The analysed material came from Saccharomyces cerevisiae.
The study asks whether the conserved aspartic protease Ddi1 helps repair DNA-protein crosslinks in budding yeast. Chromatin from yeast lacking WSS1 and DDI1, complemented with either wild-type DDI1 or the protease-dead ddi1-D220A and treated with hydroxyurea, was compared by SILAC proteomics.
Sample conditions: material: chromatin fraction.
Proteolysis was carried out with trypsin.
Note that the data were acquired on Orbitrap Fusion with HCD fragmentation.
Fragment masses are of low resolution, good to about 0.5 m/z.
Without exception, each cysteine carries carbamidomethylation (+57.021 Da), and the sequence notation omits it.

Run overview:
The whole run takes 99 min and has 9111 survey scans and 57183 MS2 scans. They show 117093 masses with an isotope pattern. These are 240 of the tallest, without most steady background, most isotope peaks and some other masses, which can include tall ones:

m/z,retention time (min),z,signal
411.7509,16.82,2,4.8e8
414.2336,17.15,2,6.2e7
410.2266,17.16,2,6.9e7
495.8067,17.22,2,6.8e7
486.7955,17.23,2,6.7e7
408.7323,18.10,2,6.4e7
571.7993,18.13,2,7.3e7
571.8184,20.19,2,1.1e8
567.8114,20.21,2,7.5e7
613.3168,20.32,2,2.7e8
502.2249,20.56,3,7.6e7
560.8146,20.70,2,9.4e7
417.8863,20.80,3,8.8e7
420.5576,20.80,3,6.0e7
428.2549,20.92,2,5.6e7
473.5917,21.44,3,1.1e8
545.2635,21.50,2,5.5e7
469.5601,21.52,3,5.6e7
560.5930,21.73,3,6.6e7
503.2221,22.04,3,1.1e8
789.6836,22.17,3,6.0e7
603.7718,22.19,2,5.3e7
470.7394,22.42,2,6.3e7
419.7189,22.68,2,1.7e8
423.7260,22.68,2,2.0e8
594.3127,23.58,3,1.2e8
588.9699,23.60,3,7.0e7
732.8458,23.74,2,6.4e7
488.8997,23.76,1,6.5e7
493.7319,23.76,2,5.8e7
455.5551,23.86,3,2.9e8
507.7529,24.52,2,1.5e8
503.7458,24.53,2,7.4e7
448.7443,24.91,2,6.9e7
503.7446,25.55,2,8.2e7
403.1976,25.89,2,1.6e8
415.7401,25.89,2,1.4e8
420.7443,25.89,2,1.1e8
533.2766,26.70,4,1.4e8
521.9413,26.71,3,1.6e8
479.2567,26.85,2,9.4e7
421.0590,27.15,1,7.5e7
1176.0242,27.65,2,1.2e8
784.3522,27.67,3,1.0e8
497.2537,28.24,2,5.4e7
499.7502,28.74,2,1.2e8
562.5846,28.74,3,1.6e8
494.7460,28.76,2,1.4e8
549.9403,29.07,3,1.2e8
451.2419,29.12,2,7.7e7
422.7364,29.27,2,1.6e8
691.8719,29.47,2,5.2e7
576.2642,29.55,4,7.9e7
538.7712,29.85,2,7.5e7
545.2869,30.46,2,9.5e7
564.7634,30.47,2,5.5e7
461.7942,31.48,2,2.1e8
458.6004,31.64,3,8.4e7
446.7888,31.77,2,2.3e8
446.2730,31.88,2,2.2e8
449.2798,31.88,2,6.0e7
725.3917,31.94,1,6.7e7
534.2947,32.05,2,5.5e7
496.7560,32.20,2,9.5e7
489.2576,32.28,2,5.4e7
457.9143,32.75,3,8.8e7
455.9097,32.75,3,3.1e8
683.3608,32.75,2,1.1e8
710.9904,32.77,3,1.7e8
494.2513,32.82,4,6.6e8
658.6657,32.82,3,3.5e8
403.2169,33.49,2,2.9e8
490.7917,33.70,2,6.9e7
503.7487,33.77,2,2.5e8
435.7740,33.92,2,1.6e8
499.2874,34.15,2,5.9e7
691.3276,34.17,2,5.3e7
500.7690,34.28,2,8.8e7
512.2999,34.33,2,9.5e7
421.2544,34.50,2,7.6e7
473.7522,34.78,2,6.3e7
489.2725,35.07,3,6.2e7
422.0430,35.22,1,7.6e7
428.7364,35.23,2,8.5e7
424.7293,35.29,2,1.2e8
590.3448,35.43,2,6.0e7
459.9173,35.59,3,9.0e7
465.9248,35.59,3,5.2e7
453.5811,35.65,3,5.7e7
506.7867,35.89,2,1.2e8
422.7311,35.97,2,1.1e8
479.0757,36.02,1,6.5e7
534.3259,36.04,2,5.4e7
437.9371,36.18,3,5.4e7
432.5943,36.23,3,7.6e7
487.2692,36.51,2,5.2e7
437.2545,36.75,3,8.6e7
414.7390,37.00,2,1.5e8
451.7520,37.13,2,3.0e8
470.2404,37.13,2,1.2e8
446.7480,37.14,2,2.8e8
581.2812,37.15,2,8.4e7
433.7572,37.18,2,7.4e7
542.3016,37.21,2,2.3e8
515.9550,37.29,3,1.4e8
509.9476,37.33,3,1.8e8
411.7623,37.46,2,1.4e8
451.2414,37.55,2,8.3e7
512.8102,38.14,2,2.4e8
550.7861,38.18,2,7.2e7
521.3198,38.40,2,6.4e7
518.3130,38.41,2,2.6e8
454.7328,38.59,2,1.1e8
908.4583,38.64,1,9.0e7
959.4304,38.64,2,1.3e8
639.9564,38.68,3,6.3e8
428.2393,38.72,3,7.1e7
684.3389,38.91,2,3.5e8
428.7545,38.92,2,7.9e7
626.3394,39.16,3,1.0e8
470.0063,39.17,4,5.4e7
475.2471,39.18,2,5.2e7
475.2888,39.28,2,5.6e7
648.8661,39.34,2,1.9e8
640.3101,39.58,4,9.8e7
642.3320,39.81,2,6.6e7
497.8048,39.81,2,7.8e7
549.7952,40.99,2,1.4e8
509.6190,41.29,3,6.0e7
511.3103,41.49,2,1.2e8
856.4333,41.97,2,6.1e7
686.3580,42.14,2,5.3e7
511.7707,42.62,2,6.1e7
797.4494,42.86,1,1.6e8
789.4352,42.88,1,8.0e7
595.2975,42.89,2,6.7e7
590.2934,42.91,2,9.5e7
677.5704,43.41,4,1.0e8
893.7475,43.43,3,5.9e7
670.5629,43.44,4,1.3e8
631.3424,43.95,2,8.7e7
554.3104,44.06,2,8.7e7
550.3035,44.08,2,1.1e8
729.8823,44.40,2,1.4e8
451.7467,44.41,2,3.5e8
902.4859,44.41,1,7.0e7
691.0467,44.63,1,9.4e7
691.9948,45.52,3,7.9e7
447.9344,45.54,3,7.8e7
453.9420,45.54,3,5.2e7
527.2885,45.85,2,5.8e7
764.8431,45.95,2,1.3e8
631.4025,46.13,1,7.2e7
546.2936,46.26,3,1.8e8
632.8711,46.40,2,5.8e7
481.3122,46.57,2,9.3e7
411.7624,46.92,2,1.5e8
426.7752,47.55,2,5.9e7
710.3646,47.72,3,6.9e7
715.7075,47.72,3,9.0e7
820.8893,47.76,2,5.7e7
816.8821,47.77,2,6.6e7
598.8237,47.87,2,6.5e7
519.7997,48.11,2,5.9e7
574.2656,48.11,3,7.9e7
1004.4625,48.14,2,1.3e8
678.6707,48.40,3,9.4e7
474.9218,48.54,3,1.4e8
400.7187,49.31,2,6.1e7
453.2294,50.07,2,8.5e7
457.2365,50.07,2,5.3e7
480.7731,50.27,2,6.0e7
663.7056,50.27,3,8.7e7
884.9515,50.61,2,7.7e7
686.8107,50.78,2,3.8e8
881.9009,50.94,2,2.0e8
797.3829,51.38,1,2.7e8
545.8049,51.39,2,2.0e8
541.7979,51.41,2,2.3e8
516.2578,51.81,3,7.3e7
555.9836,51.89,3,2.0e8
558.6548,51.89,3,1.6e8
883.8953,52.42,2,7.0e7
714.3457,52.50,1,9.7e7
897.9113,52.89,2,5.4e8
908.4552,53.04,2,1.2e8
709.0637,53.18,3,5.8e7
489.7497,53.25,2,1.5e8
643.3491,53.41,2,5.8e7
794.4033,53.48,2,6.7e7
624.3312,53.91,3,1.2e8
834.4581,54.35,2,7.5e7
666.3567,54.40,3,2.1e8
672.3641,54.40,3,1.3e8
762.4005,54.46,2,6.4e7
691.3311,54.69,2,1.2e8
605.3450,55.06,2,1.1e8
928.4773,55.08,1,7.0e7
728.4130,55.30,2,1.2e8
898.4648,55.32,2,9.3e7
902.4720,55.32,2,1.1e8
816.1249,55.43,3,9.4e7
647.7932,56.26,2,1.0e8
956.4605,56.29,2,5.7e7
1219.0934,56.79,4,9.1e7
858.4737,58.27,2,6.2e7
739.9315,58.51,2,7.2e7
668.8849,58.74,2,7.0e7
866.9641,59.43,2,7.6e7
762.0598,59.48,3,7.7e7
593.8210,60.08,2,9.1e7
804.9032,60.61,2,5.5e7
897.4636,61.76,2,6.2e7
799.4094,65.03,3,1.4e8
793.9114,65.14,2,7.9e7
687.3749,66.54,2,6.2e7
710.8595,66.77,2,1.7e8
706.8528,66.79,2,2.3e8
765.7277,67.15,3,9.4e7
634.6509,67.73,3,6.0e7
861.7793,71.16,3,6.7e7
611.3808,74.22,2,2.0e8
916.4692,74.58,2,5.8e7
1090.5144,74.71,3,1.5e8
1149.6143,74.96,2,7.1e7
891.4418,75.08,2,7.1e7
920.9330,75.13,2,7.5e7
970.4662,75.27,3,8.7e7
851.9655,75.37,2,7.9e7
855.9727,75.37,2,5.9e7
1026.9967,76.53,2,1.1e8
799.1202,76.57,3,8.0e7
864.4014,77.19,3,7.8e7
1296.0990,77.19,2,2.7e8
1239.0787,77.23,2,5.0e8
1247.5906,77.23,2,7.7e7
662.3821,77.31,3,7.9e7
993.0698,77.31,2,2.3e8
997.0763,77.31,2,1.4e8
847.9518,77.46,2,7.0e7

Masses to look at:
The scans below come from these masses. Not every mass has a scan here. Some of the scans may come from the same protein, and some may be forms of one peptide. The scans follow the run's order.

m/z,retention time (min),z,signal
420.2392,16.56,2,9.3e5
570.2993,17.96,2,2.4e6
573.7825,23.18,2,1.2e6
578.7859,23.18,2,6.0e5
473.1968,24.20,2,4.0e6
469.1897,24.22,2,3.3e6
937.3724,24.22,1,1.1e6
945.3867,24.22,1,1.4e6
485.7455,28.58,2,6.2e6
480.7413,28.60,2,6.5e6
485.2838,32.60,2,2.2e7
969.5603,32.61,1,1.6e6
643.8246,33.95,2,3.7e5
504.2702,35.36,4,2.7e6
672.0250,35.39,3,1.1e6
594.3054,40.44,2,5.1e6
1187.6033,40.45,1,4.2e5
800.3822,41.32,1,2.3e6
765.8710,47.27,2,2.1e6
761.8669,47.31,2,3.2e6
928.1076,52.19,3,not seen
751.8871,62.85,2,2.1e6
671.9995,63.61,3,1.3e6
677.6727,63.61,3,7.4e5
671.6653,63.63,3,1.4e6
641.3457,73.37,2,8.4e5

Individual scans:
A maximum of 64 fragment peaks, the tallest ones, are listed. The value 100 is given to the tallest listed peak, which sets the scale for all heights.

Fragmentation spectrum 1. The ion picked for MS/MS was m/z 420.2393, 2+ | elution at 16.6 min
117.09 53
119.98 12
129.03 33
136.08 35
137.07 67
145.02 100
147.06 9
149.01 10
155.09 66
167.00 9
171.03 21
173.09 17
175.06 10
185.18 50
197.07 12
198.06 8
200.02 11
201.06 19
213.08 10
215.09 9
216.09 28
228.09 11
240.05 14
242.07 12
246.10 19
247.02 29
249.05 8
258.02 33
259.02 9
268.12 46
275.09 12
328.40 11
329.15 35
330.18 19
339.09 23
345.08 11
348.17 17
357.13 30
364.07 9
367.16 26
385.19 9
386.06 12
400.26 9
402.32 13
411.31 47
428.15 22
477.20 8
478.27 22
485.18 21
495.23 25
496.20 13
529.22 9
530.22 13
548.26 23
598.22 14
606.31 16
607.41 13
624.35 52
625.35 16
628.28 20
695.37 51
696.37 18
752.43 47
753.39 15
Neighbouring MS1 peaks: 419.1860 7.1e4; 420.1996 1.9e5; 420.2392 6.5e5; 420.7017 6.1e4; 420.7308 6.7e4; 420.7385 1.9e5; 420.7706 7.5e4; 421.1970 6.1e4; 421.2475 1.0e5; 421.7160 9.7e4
Annotated peaks: 155.09 (y1 +K[Label:13C(6)15N(2)]), 268.12 (y2 +I), 367.16 (y3 +V), 495.23 (y4 +Q), 624.35 (y5 +E), 695.37 (y6 +A), 348.17 (y6++), 752.43 (y7 +G), 145.02 (b2 +SG), 216.09 (b3 +A), 345.08 (b4 +E), 137.07 (y1-H2O), 478.27 (y4-NH3), 606.31 (y5-H2O), 117.09 (a2), 411.31 (precursor-H2O++), 625.35 (y5 iso1), 696.37 (y6 iso1), 753.39 (y7 iso1)
Top candidate: SGAEQVIK[Label:13C(6)15N(2)]
Match probability: 0.99

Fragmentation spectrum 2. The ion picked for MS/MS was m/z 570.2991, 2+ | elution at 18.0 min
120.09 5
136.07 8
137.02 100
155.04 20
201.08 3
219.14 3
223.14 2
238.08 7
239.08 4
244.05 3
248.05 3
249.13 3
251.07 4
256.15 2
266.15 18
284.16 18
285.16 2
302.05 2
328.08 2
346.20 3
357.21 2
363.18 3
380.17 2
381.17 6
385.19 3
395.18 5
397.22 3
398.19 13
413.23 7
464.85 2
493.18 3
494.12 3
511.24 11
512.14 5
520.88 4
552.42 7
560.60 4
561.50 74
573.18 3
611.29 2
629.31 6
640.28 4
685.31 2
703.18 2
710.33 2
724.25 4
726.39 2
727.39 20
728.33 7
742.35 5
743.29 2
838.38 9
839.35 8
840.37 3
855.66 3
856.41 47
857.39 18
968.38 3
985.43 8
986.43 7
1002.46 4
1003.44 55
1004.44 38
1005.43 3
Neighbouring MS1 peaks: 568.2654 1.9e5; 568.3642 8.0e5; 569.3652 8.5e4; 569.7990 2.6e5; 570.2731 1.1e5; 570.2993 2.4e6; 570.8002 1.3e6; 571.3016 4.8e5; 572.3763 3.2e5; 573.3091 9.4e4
Annotated peaks: 155.04 (y1 +K[Label:13C(6)15N(2)]), 398.19 (y3 +NE), 511.24 (y4 +L), 640.28 (y5 +E), 727.39 (y6 +S), 856.41 (y7 +E), 1003.44 (y8 +F), 413.23 (b3 +K[Label:13C(6)15N(2)]FE), 629.31 (b5 +SE), 742.35 (b6 +L), 985.43 (b8 +NE), 137.02 (y1-H2O), 380.17 (y3-H2O), 381.17 (y3-NH3), 710.33 (y6-NH3), 395.18 (b3-H2O), 611.29 (b5-H2O), 968.38 (b8-NH3), 385.19 (a3), 266.15 (b2-H2O or y2-H2O), 284.16 (y2 or b2), 838.38 (b7-H2O or y7-H2O), 561.50 (precursor-H2O++), 120.09 (imm F), 512.14 (y4 iso1), 728.33 (y6 iso1), 743.29 (b6 iso1), 857.39 (y7 iso1), 1004.44 (y8 iso1)
Top candidate: K[Label:13C(6)15N(2)]FESELNEK[Label:13C(6)15N(2)]
Match probability: 0.99

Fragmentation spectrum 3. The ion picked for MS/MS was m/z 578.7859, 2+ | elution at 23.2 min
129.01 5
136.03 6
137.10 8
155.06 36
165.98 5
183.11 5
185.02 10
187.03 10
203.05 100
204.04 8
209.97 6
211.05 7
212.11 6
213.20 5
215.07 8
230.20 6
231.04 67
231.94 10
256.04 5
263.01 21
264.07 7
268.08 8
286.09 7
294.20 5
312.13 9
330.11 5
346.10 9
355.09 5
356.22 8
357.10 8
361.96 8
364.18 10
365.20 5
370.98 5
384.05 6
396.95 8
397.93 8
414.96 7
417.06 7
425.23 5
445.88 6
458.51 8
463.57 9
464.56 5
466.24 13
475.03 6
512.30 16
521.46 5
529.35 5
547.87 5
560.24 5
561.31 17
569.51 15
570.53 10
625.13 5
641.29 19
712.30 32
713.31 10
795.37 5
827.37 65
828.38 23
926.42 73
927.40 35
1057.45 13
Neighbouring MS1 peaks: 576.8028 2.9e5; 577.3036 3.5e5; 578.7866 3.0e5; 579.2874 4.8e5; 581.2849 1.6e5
Annotated peaks: 185.02 (y1 +R[Label:13C(6)15N(4)]), 256.04 (y2 +A), 384.05 (y3 +Q), 512.30 (y4 +Q), 641.29 (y5 +E), 712.30 (y6 +A), 827.37 (y7 +D), 926.42 (y8 +V), 463.57 (y8++), 1057.45 (y9 +M), 529.35 (y9++), 231.04 (b2 +VM), 330.11 (b3 +V), 312.13 (b3-H2O), 203.05 (a2), 569.51 (precursor-H2O++), 713.31 (y6 iso1), 828.38 (y7 iso1), 927.40 (y8 iso1)
Top candidate: VMVDAEQQAR[Label:13C(6)15N(4)]
Match probability: 0.99

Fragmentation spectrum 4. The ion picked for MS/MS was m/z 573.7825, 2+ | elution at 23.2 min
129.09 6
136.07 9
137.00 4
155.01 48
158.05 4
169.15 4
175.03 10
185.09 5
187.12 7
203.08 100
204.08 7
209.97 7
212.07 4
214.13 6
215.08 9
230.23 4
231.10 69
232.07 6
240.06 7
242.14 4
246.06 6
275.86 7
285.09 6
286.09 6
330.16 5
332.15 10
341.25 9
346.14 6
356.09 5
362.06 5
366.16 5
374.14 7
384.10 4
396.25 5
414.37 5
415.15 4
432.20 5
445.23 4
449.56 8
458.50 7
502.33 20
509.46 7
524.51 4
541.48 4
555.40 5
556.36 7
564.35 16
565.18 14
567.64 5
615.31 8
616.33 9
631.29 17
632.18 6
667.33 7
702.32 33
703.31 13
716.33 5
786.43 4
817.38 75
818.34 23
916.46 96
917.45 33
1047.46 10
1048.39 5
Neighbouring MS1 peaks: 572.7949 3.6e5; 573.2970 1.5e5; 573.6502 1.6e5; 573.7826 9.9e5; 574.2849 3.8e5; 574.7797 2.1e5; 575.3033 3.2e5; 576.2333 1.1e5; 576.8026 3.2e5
Against scan 3, this peptide measures about 10.01 Da lighter. Shared peaks include that scan's b2 and b3. Moved by the same mass: scan 3's y1 to 175.03, y2 to 246.06, y3 to 374.14, y4 to 502.33, y5 to 631.29.
Annotated peaks: 175.03 (y1 +R), 246.06 (y2 +A), 374.14 (y3 +Q), 502.33 (y4 +Q), 631.29 (y5 +E), 702.32 (y6 +A), 817.38 (y7 +D), 916.46 (y8 +V), 1047.46 (y9 +M), 231.10 (b2 +VM), 330.16 (b3 +V), 445.23 (b4 +D), 158.05 (y1-NH3), 356.09 (y3-H2O), 203.08 (a2), 632.18 (y5 iso1), 703.31 (y6 iso1), 818.34 (y7 iso1), 917.45 (y8 iso1), 1048.39 (y9 iso1)
Top candidate: VMVDAEQQAR
Match probability: 0.99

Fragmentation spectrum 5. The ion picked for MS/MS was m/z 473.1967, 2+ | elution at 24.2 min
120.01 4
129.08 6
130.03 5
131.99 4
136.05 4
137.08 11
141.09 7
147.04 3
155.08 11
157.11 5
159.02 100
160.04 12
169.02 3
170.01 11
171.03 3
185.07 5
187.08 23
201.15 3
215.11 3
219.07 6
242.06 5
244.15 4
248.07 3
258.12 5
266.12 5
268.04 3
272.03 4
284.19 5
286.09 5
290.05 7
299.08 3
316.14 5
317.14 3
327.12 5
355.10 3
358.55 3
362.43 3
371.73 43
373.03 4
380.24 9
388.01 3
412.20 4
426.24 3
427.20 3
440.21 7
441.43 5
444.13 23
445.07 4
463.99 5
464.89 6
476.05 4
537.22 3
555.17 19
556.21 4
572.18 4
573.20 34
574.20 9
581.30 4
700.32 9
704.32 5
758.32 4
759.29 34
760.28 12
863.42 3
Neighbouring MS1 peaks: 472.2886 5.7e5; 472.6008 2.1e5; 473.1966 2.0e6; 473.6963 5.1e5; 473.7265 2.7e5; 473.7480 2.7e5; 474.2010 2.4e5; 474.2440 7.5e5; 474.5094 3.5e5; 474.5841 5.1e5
Annotated peaks: 155.08 (y1 +K[Label:13C(6)15N(2)]), 284.19 (y2 +E), 444.13 (y3 +C), 573.20 (y4 +E), 759.29 (y5 +W), 380.24 (y5++), 187.08 (b2 +DA), 373.03 (b3 +W), 137.08 (y1-H2O), 266.12 (y2-H2O), 426.24 (y3-H2O), 427.20 (y3-NH3), 555.17 (y4-H2O), 169.02 (b2-H2O), 170.01 (b2-NH3), 355.10 (b3-H2O), 445.07 (y3 iso1), 574.20 (y4 iso1), 760.28 (y5 iso1)
Top candidate: DAWECEK[Label:13C(6)15N(2)]
Match probability: 0.99

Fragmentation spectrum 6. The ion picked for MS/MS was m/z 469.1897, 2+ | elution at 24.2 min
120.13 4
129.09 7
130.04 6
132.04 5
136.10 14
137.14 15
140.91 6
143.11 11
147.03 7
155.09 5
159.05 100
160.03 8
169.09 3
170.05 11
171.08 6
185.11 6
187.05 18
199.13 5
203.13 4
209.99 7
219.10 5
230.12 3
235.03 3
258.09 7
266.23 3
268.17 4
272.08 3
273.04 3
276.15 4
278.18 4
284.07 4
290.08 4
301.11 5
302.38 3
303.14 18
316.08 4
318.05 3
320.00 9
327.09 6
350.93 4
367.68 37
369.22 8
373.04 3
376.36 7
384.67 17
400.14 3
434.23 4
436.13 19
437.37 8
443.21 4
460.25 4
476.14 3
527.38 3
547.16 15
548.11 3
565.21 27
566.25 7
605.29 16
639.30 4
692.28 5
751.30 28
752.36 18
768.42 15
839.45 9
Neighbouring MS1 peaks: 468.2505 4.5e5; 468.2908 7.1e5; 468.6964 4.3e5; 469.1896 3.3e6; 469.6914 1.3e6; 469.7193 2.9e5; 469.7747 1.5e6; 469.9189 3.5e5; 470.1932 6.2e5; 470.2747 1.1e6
Compared with scan 5, the neutral mass is about 8.01 Da lighter. Recurring here: that scan's b2 and b3. Shifted by that mass: scan 5's y1 to 147.03, y2 to 276.15, y3 to 436.13, y4 to 565.21, y5 to 751.30.
Annotated peaks: 147.03 (y1 +K), 276.15 (y2 +E), 436.13 (y3 +C), 565.21 (y4 +E), 751.30 (y5 +W), 187.05 (b2 +DA), 373.04 (b3 +W), 129.09 (y1-H2O), 258.09 (y2-H2O), 547.16 (y4-H2O), 169.09 (b2-H2O), 566.25 (y4 iso1)
Top candidate: DAWECEK
Match probability: 0.99

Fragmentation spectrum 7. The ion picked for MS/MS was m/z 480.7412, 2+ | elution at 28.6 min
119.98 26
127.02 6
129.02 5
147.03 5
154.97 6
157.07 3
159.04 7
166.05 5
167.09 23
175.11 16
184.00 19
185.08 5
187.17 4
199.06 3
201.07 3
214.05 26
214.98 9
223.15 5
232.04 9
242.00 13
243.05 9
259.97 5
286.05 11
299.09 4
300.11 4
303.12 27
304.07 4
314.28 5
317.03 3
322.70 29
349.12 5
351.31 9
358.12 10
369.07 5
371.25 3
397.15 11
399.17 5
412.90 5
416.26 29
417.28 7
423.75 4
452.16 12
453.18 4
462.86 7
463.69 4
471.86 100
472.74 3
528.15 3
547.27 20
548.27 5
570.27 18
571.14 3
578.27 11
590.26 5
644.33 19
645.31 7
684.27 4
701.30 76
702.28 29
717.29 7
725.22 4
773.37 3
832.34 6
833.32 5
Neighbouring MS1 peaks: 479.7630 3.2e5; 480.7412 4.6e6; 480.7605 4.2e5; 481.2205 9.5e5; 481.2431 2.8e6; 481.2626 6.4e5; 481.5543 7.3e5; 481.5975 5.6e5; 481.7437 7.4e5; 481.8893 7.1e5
Annotated peaks: 175.11 (y1 +R), 303.12 (y2 +Q), 416.26 (y3 +I), 547.27 (y4 +M), 644.33 (y5 +P), 322.70 (y5++), 701.30 (y6 +G), 351.31 (y6++), 832.34 (y7 +M), 317.03 (b3 +QMG), 157.07 (y1-H2O), 286.05 (y2-NH3), 399.17 (y3-NH3), 242.00 (b2-H2O), 299.09 (b3-H2O), 300.11 (b3-NH3), 397.15 (b4-NH3), 528.15 (b5-NH3), 232.04 (a2), 471.86 (precursor-H2O++), 417.28 (y3 iso1), 548.27 (y4 iso1), 645.31 (y5 iso1), 702.28 (y6 iso1)
Top candidate: QMGPMIQR
Match probability: 0.99

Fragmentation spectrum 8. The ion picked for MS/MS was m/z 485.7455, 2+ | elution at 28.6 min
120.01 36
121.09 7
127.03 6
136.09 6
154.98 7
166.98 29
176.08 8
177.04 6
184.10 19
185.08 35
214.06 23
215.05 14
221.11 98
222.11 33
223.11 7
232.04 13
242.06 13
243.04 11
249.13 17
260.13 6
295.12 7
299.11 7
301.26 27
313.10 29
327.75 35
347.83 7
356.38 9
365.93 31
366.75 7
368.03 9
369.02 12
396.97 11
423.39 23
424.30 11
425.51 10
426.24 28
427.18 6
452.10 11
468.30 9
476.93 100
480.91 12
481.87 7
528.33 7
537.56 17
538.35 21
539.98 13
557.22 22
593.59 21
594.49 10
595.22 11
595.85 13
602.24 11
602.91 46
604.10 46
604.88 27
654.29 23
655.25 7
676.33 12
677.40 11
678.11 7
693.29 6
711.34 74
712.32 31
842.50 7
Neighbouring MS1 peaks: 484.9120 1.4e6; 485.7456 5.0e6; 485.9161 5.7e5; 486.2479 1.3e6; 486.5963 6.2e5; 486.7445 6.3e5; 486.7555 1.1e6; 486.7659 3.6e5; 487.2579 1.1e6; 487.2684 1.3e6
Relative to scan 7, the neutral mass is about 10.01 Da heavier. Moved by the same mass: that scan's y1 to 185.08, y2 to 313.10, y3 to 426.24, y4 to 557.22, y5 to 654.29.
Annotated peaks: 185.08 (y1 +R[Label:13C(6)15N(4)]), 313.10 (y2 +Q), 426.24 (y3 +I), 557.22 (y4 +M), 654.29 (y5 +P), 327.75 (y5++), 711.34 (y6 +G), 356.38 (y6++), 842.50 (y7 +M), 260.13 (b2 +QM), 166.98 (y1-H2O), 295.12 (y2-H2O), 693.29 (y6-H2O), 242.06 (b2-H2O), 299.11 (b3-H2O), 232.04 (a2), 476.93 (precursor-H2O++), 427.18 (y3 iso1), 655.25 (y5 iso1), 712.32 (y6 iso1)
Top candidate: QMGPMIQR[Label:13C(6)15N(4)]
Match probability: 0.99

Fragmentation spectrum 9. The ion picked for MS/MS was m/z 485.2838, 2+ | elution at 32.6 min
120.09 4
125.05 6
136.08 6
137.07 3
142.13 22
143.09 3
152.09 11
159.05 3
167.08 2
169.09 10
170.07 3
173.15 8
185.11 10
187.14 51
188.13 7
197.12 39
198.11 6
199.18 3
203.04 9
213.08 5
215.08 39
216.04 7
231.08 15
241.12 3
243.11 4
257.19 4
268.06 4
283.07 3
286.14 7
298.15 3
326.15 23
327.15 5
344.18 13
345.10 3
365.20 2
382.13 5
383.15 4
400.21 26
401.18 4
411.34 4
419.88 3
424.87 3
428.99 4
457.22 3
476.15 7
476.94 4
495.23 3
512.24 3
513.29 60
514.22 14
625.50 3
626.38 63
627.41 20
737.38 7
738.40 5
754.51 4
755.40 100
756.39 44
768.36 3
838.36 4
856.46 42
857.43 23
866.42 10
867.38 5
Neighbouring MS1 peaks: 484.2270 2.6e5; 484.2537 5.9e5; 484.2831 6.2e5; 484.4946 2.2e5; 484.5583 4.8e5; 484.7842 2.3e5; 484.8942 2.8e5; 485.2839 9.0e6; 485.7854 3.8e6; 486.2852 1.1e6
Annotated peaks: 185.11 (y1 +R[Label:13C(6)15N(4)]), 286.14 (y2 +T), 400.21 (y3 +N), 513.29 (y4 +I), 257.19 (y4++), 626.38 (y5 +I), 755.40 (y6 +E), 856.46 (y7 +T), 215.08 (b2 +LT), 344.18 (b3 +E), 457.22 (b4 +I), 167.08 (y1-H2O), 268.06 (y2-H2O), 382.13 (y3-H2O), 495.23 (y4-H2O), 737.38 (y6-H2O), 838.36 (y7-H2O), 197.12 (b2-H2O), 326.15 (b3-H2O), 768.36 (b7-NH3), 187.14 (a2), 401.18 (y3 iso1), 514.22 (y4 iso1), 627.41 (y5 iso1), 756.39 (y6 iso1), 857.43 (y7 iso1)
Top candidate: LTEIINTR[Label:13C(6)15N(4)]
Match probability: 0.99

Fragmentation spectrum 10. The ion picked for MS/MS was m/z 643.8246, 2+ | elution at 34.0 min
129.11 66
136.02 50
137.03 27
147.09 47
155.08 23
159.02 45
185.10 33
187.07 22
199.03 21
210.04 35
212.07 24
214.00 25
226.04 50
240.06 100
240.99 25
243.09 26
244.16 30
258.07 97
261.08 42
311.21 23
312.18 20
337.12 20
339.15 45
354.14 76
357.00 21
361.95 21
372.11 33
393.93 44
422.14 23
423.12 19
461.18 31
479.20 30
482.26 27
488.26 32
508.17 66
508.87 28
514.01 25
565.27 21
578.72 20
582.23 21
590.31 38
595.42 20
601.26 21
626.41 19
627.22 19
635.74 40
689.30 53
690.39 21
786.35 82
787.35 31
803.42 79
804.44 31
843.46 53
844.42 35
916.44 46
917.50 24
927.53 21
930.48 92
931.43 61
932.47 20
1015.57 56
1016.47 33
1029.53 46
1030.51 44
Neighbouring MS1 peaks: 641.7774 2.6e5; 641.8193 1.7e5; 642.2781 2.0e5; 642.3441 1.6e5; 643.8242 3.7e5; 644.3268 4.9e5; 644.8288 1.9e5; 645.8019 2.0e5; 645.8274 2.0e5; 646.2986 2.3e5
Annotated peaks: 147.09 (y1 +K), 479.20 (y4 +SNM), 689.30 (y6 +PL), 786.35 (y7 +P), 393.93 (y7++), 843.46 (y8 +G), 422.14 (y8++), 930.48 (y9 +S), 1029.53 (y10 +V), 258.07 (b2 +EQ), 129.11 (y1-H2O), 240.06 (b2-H2O), 339.15 (b3-H2O), 690.39 (y6 iso1), 787.35 (y7 iso1), 844.42 (y8 iso1), 931.43 (y9 iso1)
Top candidate: EQVSGPPLSNMK
Match probability: 0.98

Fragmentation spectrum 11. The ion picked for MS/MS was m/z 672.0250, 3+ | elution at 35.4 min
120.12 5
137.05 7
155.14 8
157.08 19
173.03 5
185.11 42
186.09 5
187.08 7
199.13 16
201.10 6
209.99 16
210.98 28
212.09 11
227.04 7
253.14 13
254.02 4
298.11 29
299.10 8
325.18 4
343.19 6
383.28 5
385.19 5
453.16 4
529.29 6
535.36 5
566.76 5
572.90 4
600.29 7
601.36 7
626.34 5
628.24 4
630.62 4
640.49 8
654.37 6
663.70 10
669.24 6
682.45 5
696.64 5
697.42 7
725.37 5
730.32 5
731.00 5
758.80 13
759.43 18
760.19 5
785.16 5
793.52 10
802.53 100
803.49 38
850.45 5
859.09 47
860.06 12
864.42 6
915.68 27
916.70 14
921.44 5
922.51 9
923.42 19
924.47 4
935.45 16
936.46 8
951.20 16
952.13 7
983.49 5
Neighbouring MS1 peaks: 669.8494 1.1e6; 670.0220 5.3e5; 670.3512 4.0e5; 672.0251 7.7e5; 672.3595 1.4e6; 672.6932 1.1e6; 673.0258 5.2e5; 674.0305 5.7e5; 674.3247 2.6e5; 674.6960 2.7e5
Annotated peaks: 155.14 (y1 +K[Label:13C(6)15N(2)]), 212.09 (y2 +G), 325.18 (y3 +I), 529.29 (y5 +GF), 600.29 (y6 +A), 935.45 (y9 +PTH), 730.32 (y15++), 758.80 (y16++ +G), 802.53 (y17++ +S), 859.09 (y18++ +I), 915.68 (y19++ +L), 951.20 (y20++ +A), 185.11 (b2 +IA), 298.11 (b3 +L), 137.05 (y1-H2O), 793.52 (y17-H2O++), 157.08 (a2), 383.28 (a4), 120.12 (imm F), 936.46 (y9 iso1)
Top candidate: IALISGGGSGHEPTHAGFIGK[Label:13C(6)15N(2)]
Match probability: 0.99

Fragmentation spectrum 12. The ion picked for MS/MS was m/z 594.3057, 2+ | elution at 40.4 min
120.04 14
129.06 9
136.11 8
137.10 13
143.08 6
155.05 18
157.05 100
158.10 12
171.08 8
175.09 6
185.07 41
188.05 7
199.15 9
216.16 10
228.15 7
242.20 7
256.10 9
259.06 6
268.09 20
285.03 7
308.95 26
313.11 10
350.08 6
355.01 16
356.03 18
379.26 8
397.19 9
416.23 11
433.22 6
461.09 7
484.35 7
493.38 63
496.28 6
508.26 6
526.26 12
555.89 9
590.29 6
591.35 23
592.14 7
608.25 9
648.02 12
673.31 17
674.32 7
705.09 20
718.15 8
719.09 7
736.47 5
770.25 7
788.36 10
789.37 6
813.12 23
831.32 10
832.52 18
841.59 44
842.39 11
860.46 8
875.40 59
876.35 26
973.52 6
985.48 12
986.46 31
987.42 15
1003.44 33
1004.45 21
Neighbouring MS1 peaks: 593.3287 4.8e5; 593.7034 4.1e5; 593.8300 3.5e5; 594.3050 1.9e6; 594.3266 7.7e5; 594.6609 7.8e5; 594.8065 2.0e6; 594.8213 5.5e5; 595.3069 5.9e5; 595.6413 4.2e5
Annotated peaks: 155.05 (y1 +K[Label:13C(6)15N(2)]), 268.09 (y2 +I), 397.19 (y3 +E), 526.26 (y4 +E), 673.31 (y5 +F), 788.36 (y6 +D), 875.40 (y7 +S), 1003.44 (y8 +Q), 185.07 (b2 +AL), 313.11 (b3 +Q), 137.10 (y1-H2O), 379.26 (y3-H2O), 508.26 (y4-H2O), 770.25 (y6-H2O), 986.46 (y8-NH3), 493.38 (y8-H2O++), 157.05 (a2), 285.03 (a3), 120.04 (imm F), 674.32 (y5 iso1), 789.37 (y6 iso1), 876.35 (y7 iso1), 987.42 (y8-NH3 iso1), 1004.45 (y8 iso1)
Top candidate: ALQSDFEEIK[Label:13C(6)15N(2)]
Match probability: 0.99

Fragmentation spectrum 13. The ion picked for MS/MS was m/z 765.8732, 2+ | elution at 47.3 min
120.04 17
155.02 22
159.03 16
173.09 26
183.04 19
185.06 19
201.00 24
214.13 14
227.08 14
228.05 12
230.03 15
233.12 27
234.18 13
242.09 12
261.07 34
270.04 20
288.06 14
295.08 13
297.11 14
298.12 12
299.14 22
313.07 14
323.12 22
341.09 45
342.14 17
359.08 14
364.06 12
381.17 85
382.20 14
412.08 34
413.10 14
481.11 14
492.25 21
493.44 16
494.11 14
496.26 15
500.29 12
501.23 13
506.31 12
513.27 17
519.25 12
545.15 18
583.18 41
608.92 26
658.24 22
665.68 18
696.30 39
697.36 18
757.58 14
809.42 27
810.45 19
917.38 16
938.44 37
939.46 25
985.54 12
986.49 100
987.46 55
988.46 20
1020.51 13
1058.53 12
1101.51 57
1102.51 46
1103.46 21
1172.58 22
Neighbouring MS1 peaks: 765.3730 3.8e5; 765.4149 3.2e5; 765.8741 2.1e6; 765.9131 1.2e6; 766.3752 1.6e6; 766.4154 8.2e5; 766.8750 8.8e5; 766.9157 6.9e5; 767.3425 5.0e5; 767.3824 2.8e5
Annotated peaks: 155.02 (y1 +K[Label:13C(6)15N(2)]), 381.17 (y3 +PE), 496.26 (y4 +D), 583.18 (y5 +S), 696.30 (y6 +L), 809.42 (y7 +I), 938.44 (y8 +E), 1101.51 (y9 +Y), 1172.58 (y10 +A), 201.00 (b2 +EA), 288.06 (b3 +S), 359.08 (b4 +A), 183.04 (b2-H2O), 270.04 (b3-H2O), 341.09 (b4-H2O), 412.08 (b5-H2O), 173.09 (a2), 382.20 (y3 iso1), 697.36 (y6 iso1), 939.46 (y8 iso1), 1102.51 (y9 iso1)
Top candidate: EASAAYEILSDPEK[Label:13C(6)15N(2)]
Match probability: 0.99

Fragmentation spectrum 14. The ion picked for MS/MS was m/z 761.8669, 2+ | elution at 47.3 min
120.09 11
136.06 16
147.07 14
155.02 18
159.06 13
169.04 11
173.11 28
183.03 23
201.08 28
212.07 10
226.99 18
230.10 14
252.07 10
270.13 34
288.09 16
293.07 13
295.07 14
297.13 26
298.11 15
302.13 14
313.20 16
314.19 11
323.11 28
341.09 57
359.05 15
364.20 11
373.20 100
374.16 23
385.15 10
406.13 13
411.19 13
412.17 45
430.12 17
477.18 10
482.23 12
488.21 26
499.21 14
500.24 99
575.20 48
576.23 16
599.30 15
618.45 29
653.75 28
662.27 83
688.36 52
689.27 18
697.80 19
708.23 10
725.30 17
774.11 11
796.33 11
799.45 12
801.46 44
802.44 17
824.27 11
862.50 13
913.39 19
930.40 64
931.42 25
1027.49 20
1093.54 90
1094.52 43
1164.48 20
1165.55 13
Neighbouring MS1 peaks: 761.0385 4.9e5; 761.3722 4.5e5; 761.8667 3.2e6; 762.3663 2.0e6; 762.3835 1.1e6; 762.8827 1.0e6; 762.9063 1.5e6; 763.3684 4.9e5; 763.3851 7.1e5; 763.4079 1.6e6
Relative to scan 13, the neutral mass is about 8.01 Da lighter. The peaks in common include scan 13's b2, b3 and b4. Shifted by that mass: that scan's y1 to 147.07, y3 to 373.20, y4 to 488.21, y6 to 688.36, y7 to 801.46.
Annotated peaks: 147.07 (y1 +K), 373.20 (y3 +PE), 488.21 (y4 +D), 688.36 (y6 +LS), 801.46 (y7 +I), 930.40 (y8 +E), 1093.54 (y9 +Y), 1164.48 (y10 +A), 618.45 (y11++ +A), 662.27 (y12++ +S), 201.08 (b2 +EA), 288.09 (b3 +S), 359.05 (b4 +A), 430.12 (b5 +A), 183.03 (b2-H2O), 270.13 (b3-H2O), 341.09 (b4-H2O), 412.17 (b5-H2O), 173.11 (a2), 575.20 (y5 or b6-H2O), 136.06 (imm Y), 374.16 (y3 iso1), 689.27 (y6 iso1), 802.44 (y7 iso1), 931.42 (y8 iso1), 1094.52 (y9 iso1), 1165.55 (y10 iso1)
Top candidate: EASAAYEILSDPEK
Match probability: 0.99

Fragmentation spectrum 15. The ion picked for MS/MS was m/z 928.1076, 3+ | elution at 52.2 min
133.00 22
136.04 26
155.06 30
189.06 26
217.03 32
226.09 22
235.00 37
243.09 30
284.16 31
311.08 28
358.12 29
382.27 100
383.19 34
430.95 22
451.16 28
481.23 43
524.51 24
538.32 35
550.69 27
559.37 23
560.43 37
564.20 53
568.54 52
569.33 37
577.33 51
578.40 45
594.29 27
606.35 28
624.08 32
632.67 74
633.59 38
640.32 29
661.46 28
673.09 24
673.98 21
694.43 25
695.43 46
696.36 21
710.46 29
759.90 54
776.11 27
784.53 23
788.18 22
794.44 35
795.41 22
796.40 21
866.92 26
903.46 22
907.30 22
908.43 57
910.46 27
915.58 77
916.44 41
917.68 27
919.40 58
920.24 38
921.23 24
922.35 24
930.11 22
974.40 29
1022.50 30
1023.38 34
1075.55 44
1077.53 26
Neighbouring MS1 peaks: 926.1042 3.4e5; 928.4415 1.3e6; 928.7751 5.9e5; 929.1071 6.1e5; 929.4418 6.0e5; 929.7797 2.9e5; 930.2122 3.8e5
Annotated peaks: 155.06 (y1 +K[Label:13C(6)15N(2)]), 311.08 (y3 +GV), 382.27 (y4 +A), 481.23 (y5 +V), 594.29 (y6 +L), 695.43 (y7 +T), 915.58 (y9 +GY), 1075.55 (y10 +C), 538.32 (y10++), 710.46 (y14++), 759.90 (y15++ +V), 217.03 (b2 +SE), 451.16 (b4 +PH), 226.09 (b4++), 564.20 (b5 +I), 794.44 (b7 +TE), 907.30 (b8 +L), 1022.50 (b9 +D), 632.67 (b11++ +NQ), 189.06 (a2), 922.35 (precursor-H2O+++), 136.04 (imm Y), 383.19 (y4 iso1), 696.36 (y7 iso1), 795.41 (b7 iso1), 916.44 (y9 iso1)
Top candidate: SEPHITELDNQVGDGDCGYTLVAGVK[Label:13C(6)15N(2)]
Match probability: 0.99

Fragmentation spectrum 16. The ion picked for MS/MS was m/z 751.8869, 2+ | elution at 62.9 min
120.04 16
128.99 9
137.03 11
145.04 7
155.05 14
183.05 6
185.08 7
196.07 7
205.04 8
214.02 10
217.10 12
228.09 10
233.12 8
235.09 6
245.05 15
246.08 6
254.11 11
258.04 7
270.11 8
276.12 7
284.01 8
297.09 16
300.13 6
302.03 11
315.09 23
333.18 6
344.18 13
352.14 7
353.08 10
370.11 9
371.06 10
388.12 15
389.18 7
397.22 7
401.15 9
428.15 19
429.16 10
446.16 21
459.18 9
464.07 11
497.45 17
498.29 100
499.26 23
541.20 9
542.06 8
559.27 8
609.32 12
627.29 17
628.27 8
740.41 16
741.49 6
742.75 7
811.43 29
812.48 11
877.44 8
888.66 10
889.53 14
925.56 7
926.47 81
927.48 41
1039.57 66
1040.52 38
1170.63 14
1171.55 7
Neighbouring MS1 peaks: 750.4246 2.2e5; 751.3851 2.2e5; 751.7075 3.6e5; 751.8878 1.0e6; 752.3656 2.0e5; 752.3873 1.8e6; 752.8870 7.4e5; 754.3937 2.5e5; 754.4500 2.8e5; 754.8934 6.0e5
Annotated peaks: 155.05 (y1 +K[Label:13C(6)15N(2)]), 254.11 (y2 +V), 401.15 (y3 +F), 498.29 (y4 +P), 627.29 (y5 +E), 740.41 (y6 +L), 811.43 (y7 +A), 926.47 (y8 +D), 1039.57 (y9 +I), 1170.63 (y10 +M), 145.04 (b2 +GS), 333.18 (b4 +ST), 464.07 (b5 +M), 137.03 (y1-H2O), 609.32 (y5-H2O), 397.22 (y7-H2O++), 214.02 (b3-H2O), 315.09 (b4-H2O), 446.16 (b5-H2O), 559.27 (b6-H2O), 120.04 (imm F), 499.26 (y4 iso1), 628.27 (y5 iso1), 741.49 (y6 iso1), 812.48 (y7 iso1), 927.48 (y8 iso1), 1040.52 (y9 iso1), 1171.55 (y10 iso1)
Top candidate: GSSTMIDALEPFVK[Label:13C(6)15N(2)]
Match probability: 0.99

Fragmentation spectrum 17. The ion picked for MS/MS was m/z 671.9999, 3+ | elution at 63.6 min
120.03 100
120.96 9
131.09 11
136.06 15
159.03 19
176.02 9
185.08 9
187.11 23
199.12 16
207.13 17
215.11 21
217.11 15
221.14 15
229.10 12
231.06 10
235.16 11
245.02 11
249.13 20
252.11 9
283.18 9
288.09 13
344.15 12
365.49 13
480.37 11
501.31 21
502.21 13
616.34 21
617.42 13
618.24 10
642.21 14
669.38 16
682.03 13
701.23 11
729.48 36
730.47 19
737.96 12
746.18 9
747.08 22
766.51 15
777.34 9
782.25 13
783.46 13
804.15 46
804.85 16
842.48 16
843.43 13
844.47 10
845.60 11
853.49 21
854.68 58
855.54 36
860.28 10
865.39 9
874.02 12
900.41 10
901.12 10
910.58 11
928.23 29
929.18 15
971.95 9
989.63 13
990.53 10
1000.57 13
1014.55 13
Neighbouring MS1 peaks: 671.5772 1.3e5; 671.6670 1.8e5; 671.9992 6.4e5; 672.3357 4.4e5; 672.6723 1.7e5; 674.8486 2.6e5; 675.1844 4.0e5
Annotated peaks: 501.31 (y4), 616.34 (y5 +D), 729.48 (y6 +L), 842.48 (y7 +I), 989.63 (y8 +F), 682.03 (y11++ +EDE), 804.15 (y13++ +DE), 854.68 (y14++ +T), 928.23 (y15++ +F), 971.95 (y16++ +S), 159.03 (b2 +AS), 288.09 (b3-H2O), 131.09 (a2), 120.03 (imm F), 730.47 (y6 iso1), 990.53 (y8 iso1)
Top candidate: ASFTDEEDEFILDVVRK as its M+1 isotope
Match probability: 0.99

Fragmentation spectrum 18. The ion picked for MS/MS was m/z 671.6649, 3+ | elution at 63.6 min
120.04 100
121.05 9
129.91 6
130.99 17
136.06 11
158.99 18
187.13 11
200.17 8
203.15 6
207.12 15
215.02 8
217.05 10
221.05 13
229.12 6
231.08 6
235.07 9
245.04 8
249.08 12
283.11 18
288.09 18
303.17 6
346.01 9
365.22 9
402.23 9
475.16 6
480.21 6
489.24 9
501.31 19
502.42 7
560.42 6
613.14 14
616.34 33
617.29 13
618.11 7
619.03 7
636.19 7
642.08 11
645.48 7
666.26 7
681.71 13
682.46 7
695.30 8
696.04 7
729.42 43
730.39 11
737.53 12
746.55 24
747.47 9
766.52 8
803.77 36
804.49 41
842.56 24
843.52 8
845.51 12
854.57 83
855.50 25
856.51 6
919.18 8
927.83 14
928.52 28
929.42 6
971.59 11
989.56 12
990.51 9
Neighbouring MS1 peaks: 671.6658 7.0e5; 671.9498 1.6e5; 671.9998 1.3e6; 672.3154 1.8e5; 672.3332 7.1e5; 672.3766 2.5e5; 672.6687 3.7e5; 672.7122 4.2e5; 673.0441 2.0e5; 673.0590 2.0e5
Annotated peaks: 303.17 (y2 +RK), 402.23 (y3 +V), 501.31 (y4 +V), 616.34 (y5 +D), 729.42 (y6 +L), 365.22 (y6++), 842.56 (y7 +I), 989.56 (y8 +F), 681.71 (y11++ +EDE), 746.55 (y12++ +E), 803.77 (y13++ +D), 854.57 (y14++ +T), 927.83 (y15++ +F), 158.99 (b2 +AS), 737.53 (y12-H2O++), 845.51 (y14-H2O++), 288.09 (b3-H2O), 130.99 (a2), 971.59 (y16++ or y8-H2O), 120.04 (imm F), 502.42 (y4 iso1), 730.39 (y6 iso1), 843.52 (y7 iso1), 990.51 (y8 iso1)
Top candidate: ASFTDEEDEFILDVVRK
Match probability: 0.99

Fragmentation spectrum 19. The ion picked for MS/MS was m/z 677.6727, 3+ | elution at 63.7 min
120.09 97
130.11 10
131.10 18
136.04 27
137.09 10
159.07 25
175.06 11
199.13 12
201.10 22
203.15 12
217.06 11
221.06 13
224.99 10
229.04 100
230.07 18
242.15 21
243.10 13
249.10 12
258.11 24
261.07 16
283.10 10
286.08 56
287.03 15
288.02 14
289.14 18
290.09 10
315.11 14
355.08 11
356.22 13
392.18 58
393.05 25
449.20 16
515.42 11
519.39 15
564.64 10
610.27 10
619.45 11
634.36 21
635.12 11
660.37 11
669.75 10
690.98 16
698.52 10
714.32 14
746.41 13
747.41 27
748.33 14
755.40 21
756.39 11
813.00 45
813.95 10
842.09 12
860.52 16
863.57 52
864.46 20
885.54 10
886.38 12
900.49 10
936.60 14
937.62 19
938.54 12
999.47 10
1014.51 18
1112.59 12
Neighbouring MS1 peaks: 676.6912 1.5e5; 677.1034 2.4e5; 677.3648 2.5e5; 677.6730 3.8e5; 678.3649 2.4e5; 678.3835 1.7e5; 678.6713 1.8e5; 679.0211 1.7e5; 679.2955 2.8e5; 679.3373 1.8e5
Relative to scan 18, this peptide measures about 18.02 Da heavier. Shared peaks include scan 18's b2. Moved by the same mass, divided by the ion's charge: scan 18's y4 to 519.39, y5 to 634.36, y6 to 747.41, y7 to 860.52, y11++ to 690.98.
Annotated peaks: 519.39 (y4), 634.36 (y5 +D), 747.41 (y6 +L), 860.52 (y7 +I), 690.98 (y11++), 755.40 (y12++ +E), 813.00 (y13++ +D), 863.57 (y14++ +T), 159.07 (b2 +AS), 131.10 (a2), 120.09 (imm F), 748.33 (y6 iso1)
Top candidate: ASFTDEEDEFILDVVR[Label:13C(6)15N(4)]K[Label:13C(6)15N(2)]
Match probability: 0.99

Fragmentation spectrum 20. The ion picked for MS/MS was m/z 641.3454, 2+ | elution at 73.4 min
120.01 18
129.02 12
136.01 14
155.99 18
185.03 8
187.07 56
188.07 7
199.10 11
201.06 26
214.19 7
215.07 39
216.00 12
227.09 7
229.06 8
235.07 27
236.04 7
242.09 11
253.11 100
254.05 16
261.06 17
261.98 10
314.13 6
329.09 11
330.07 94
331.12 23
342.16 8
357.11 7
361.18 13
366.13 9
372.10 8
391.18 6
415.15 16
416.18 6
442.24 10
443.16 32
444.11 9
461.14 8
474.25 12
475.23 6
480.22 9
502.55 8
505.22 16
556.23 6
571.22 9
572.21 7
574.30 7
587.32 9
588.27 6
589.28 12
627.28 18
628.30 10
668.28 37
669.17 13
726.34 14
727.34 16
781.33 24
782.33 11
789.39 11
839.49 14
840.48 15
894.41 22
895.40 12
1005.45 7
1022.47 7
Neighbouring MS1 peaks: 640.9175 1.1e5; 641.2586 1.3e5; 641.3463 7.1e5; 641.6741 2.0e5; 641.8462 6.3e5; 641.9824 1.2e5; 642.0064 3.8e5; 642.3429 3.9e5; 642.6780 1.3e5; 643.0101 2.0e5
Annotated peaks: 155.99 (y1 +H), 253.11 (y2 +P), 366.13 (y3 +I), 480.22 (y4 +N), 627.28 (y5 +F), 314.13 (y5++), 726.34 (y6 +V), 839.49 (y7 +I), 215.07 (b2 +DV), 330.07 (b3 +D), 443.16 (b4 +I), 556.23 (b5 +I), 235.07 (y2-H2O), 187.07 (a2), 415.15 (a4), 120.01 (imm F), 444.11 (b4 iso1)
Top candidate: DVDIIVFNIPH
Match probability: 0.99

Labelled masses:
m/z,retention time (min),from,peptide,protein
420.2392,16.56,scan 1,SGAEQVIK[Label:13C(6)15N(2)],DAK1
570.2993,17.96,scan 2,K[Label:13C(6)15N(2)]FESELNEK[Label:13C(6)15N(2)],DAK1
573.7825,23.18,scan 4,VMVDAEQQAR,RAP1
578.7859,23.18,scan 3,VMVDAEQQAR[Label:13C(6)15N(4)],RAP1
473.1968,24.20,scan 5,DAWECEK[Label:13C(6)15N(2)],GPD1
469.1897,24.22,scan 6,DAWECEK,GPD1
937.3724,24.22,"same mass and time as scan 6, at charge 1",DAWECEK,GPD1
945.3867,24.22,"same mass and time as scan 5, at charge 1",DAWECEK[Label:13C(6)15N(2)],GPD1
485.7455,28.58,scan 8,QMGPMIQR[Label:13C(6)15N(4)],YDJ1
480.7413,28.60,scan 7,QMGPMIQR,YDJ1
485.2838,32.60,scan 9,LTEIINTR[Label:13C(6)15N(4)],GPD1
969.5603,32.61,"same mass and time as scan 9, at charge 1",LTEIINTR[Label:13C(6)15N(4)],GPD1
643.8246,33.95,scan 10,EQVSGPPLSNMK,RAP1
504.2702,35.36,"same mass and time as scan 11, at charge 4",IALISGGGSGHEPTHAGFIGK[Label:13C(6)15N(2)],DAK1
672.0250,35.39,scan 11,IALISGGGSGHEPTHAGFIGK[Label:13C(6)15N(2)],DAK1
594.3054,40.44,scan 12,ALQSDFEEIK[Label:13C(6)15N(2)],DAK1
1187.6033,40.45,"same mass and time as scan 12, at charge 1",ALQSDFEEIK[Label:13C(6)15N(2)],DAK1
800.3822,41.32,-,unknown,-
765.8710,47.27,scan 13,EASAAYEILSDPEK[Label:13C(6)15N(2)],YDJ1
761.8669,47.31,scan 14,EASAAYEILSDPEK,YDJ1
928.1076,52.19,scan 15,SEPHITELDNQVGDGDCGYTLVAGVK[Label:13C(6)15N(2)],DAK1
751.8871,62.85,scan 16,GSSTMIDALEPFVK[Label:13C(6)15N(2)],DAK1
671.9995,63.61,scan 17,ASFTDEEDEFILDVVRK as its M+1 isotope,RAP1
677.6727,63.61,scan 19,ASFTDEEDEFILDVVR[Label:13C(6)15N(4)]K[Label:13C(6)15N(2)],RAP1
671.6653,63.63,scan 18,ASFTDEEDEFILDVVRK,RAP1
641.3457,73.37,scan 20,DVDIIVFNIPH,GPD1

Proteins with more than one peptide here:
- Scans 1, 2, 11, 12, 15 and 16: 6 peptides of Dihydroxyacetone kinase 1 (DAK1, P54838). These scans cover residues 44-64, 203-211, 329-338, 394-427 and 511-524 of its 584 residues.
- Scans 3, 4, 10, 17, 18 and 19: 3 peptides of DNA-binding protein RAP1 (RAP1, P11938). These scans cover residues 119-130, 266-275 and 361-377 of its 827 residues.
- Scans 5, 6, 9 and 20: 3 peptides of Glycerol-3-phosphate dehydrogenase [NAD(+)] 1 (GPD1, Q00055). These scans cover residues 82-89, 117-127 and 324-330 of its 391 residues.
- Scans 7, 8, 13 and 14: 2 peptides of Mitochondrial protein import protein MAS5 (YDJ1, P25491). These scans cover residues 49-62 and 173-180 of its 409 residues.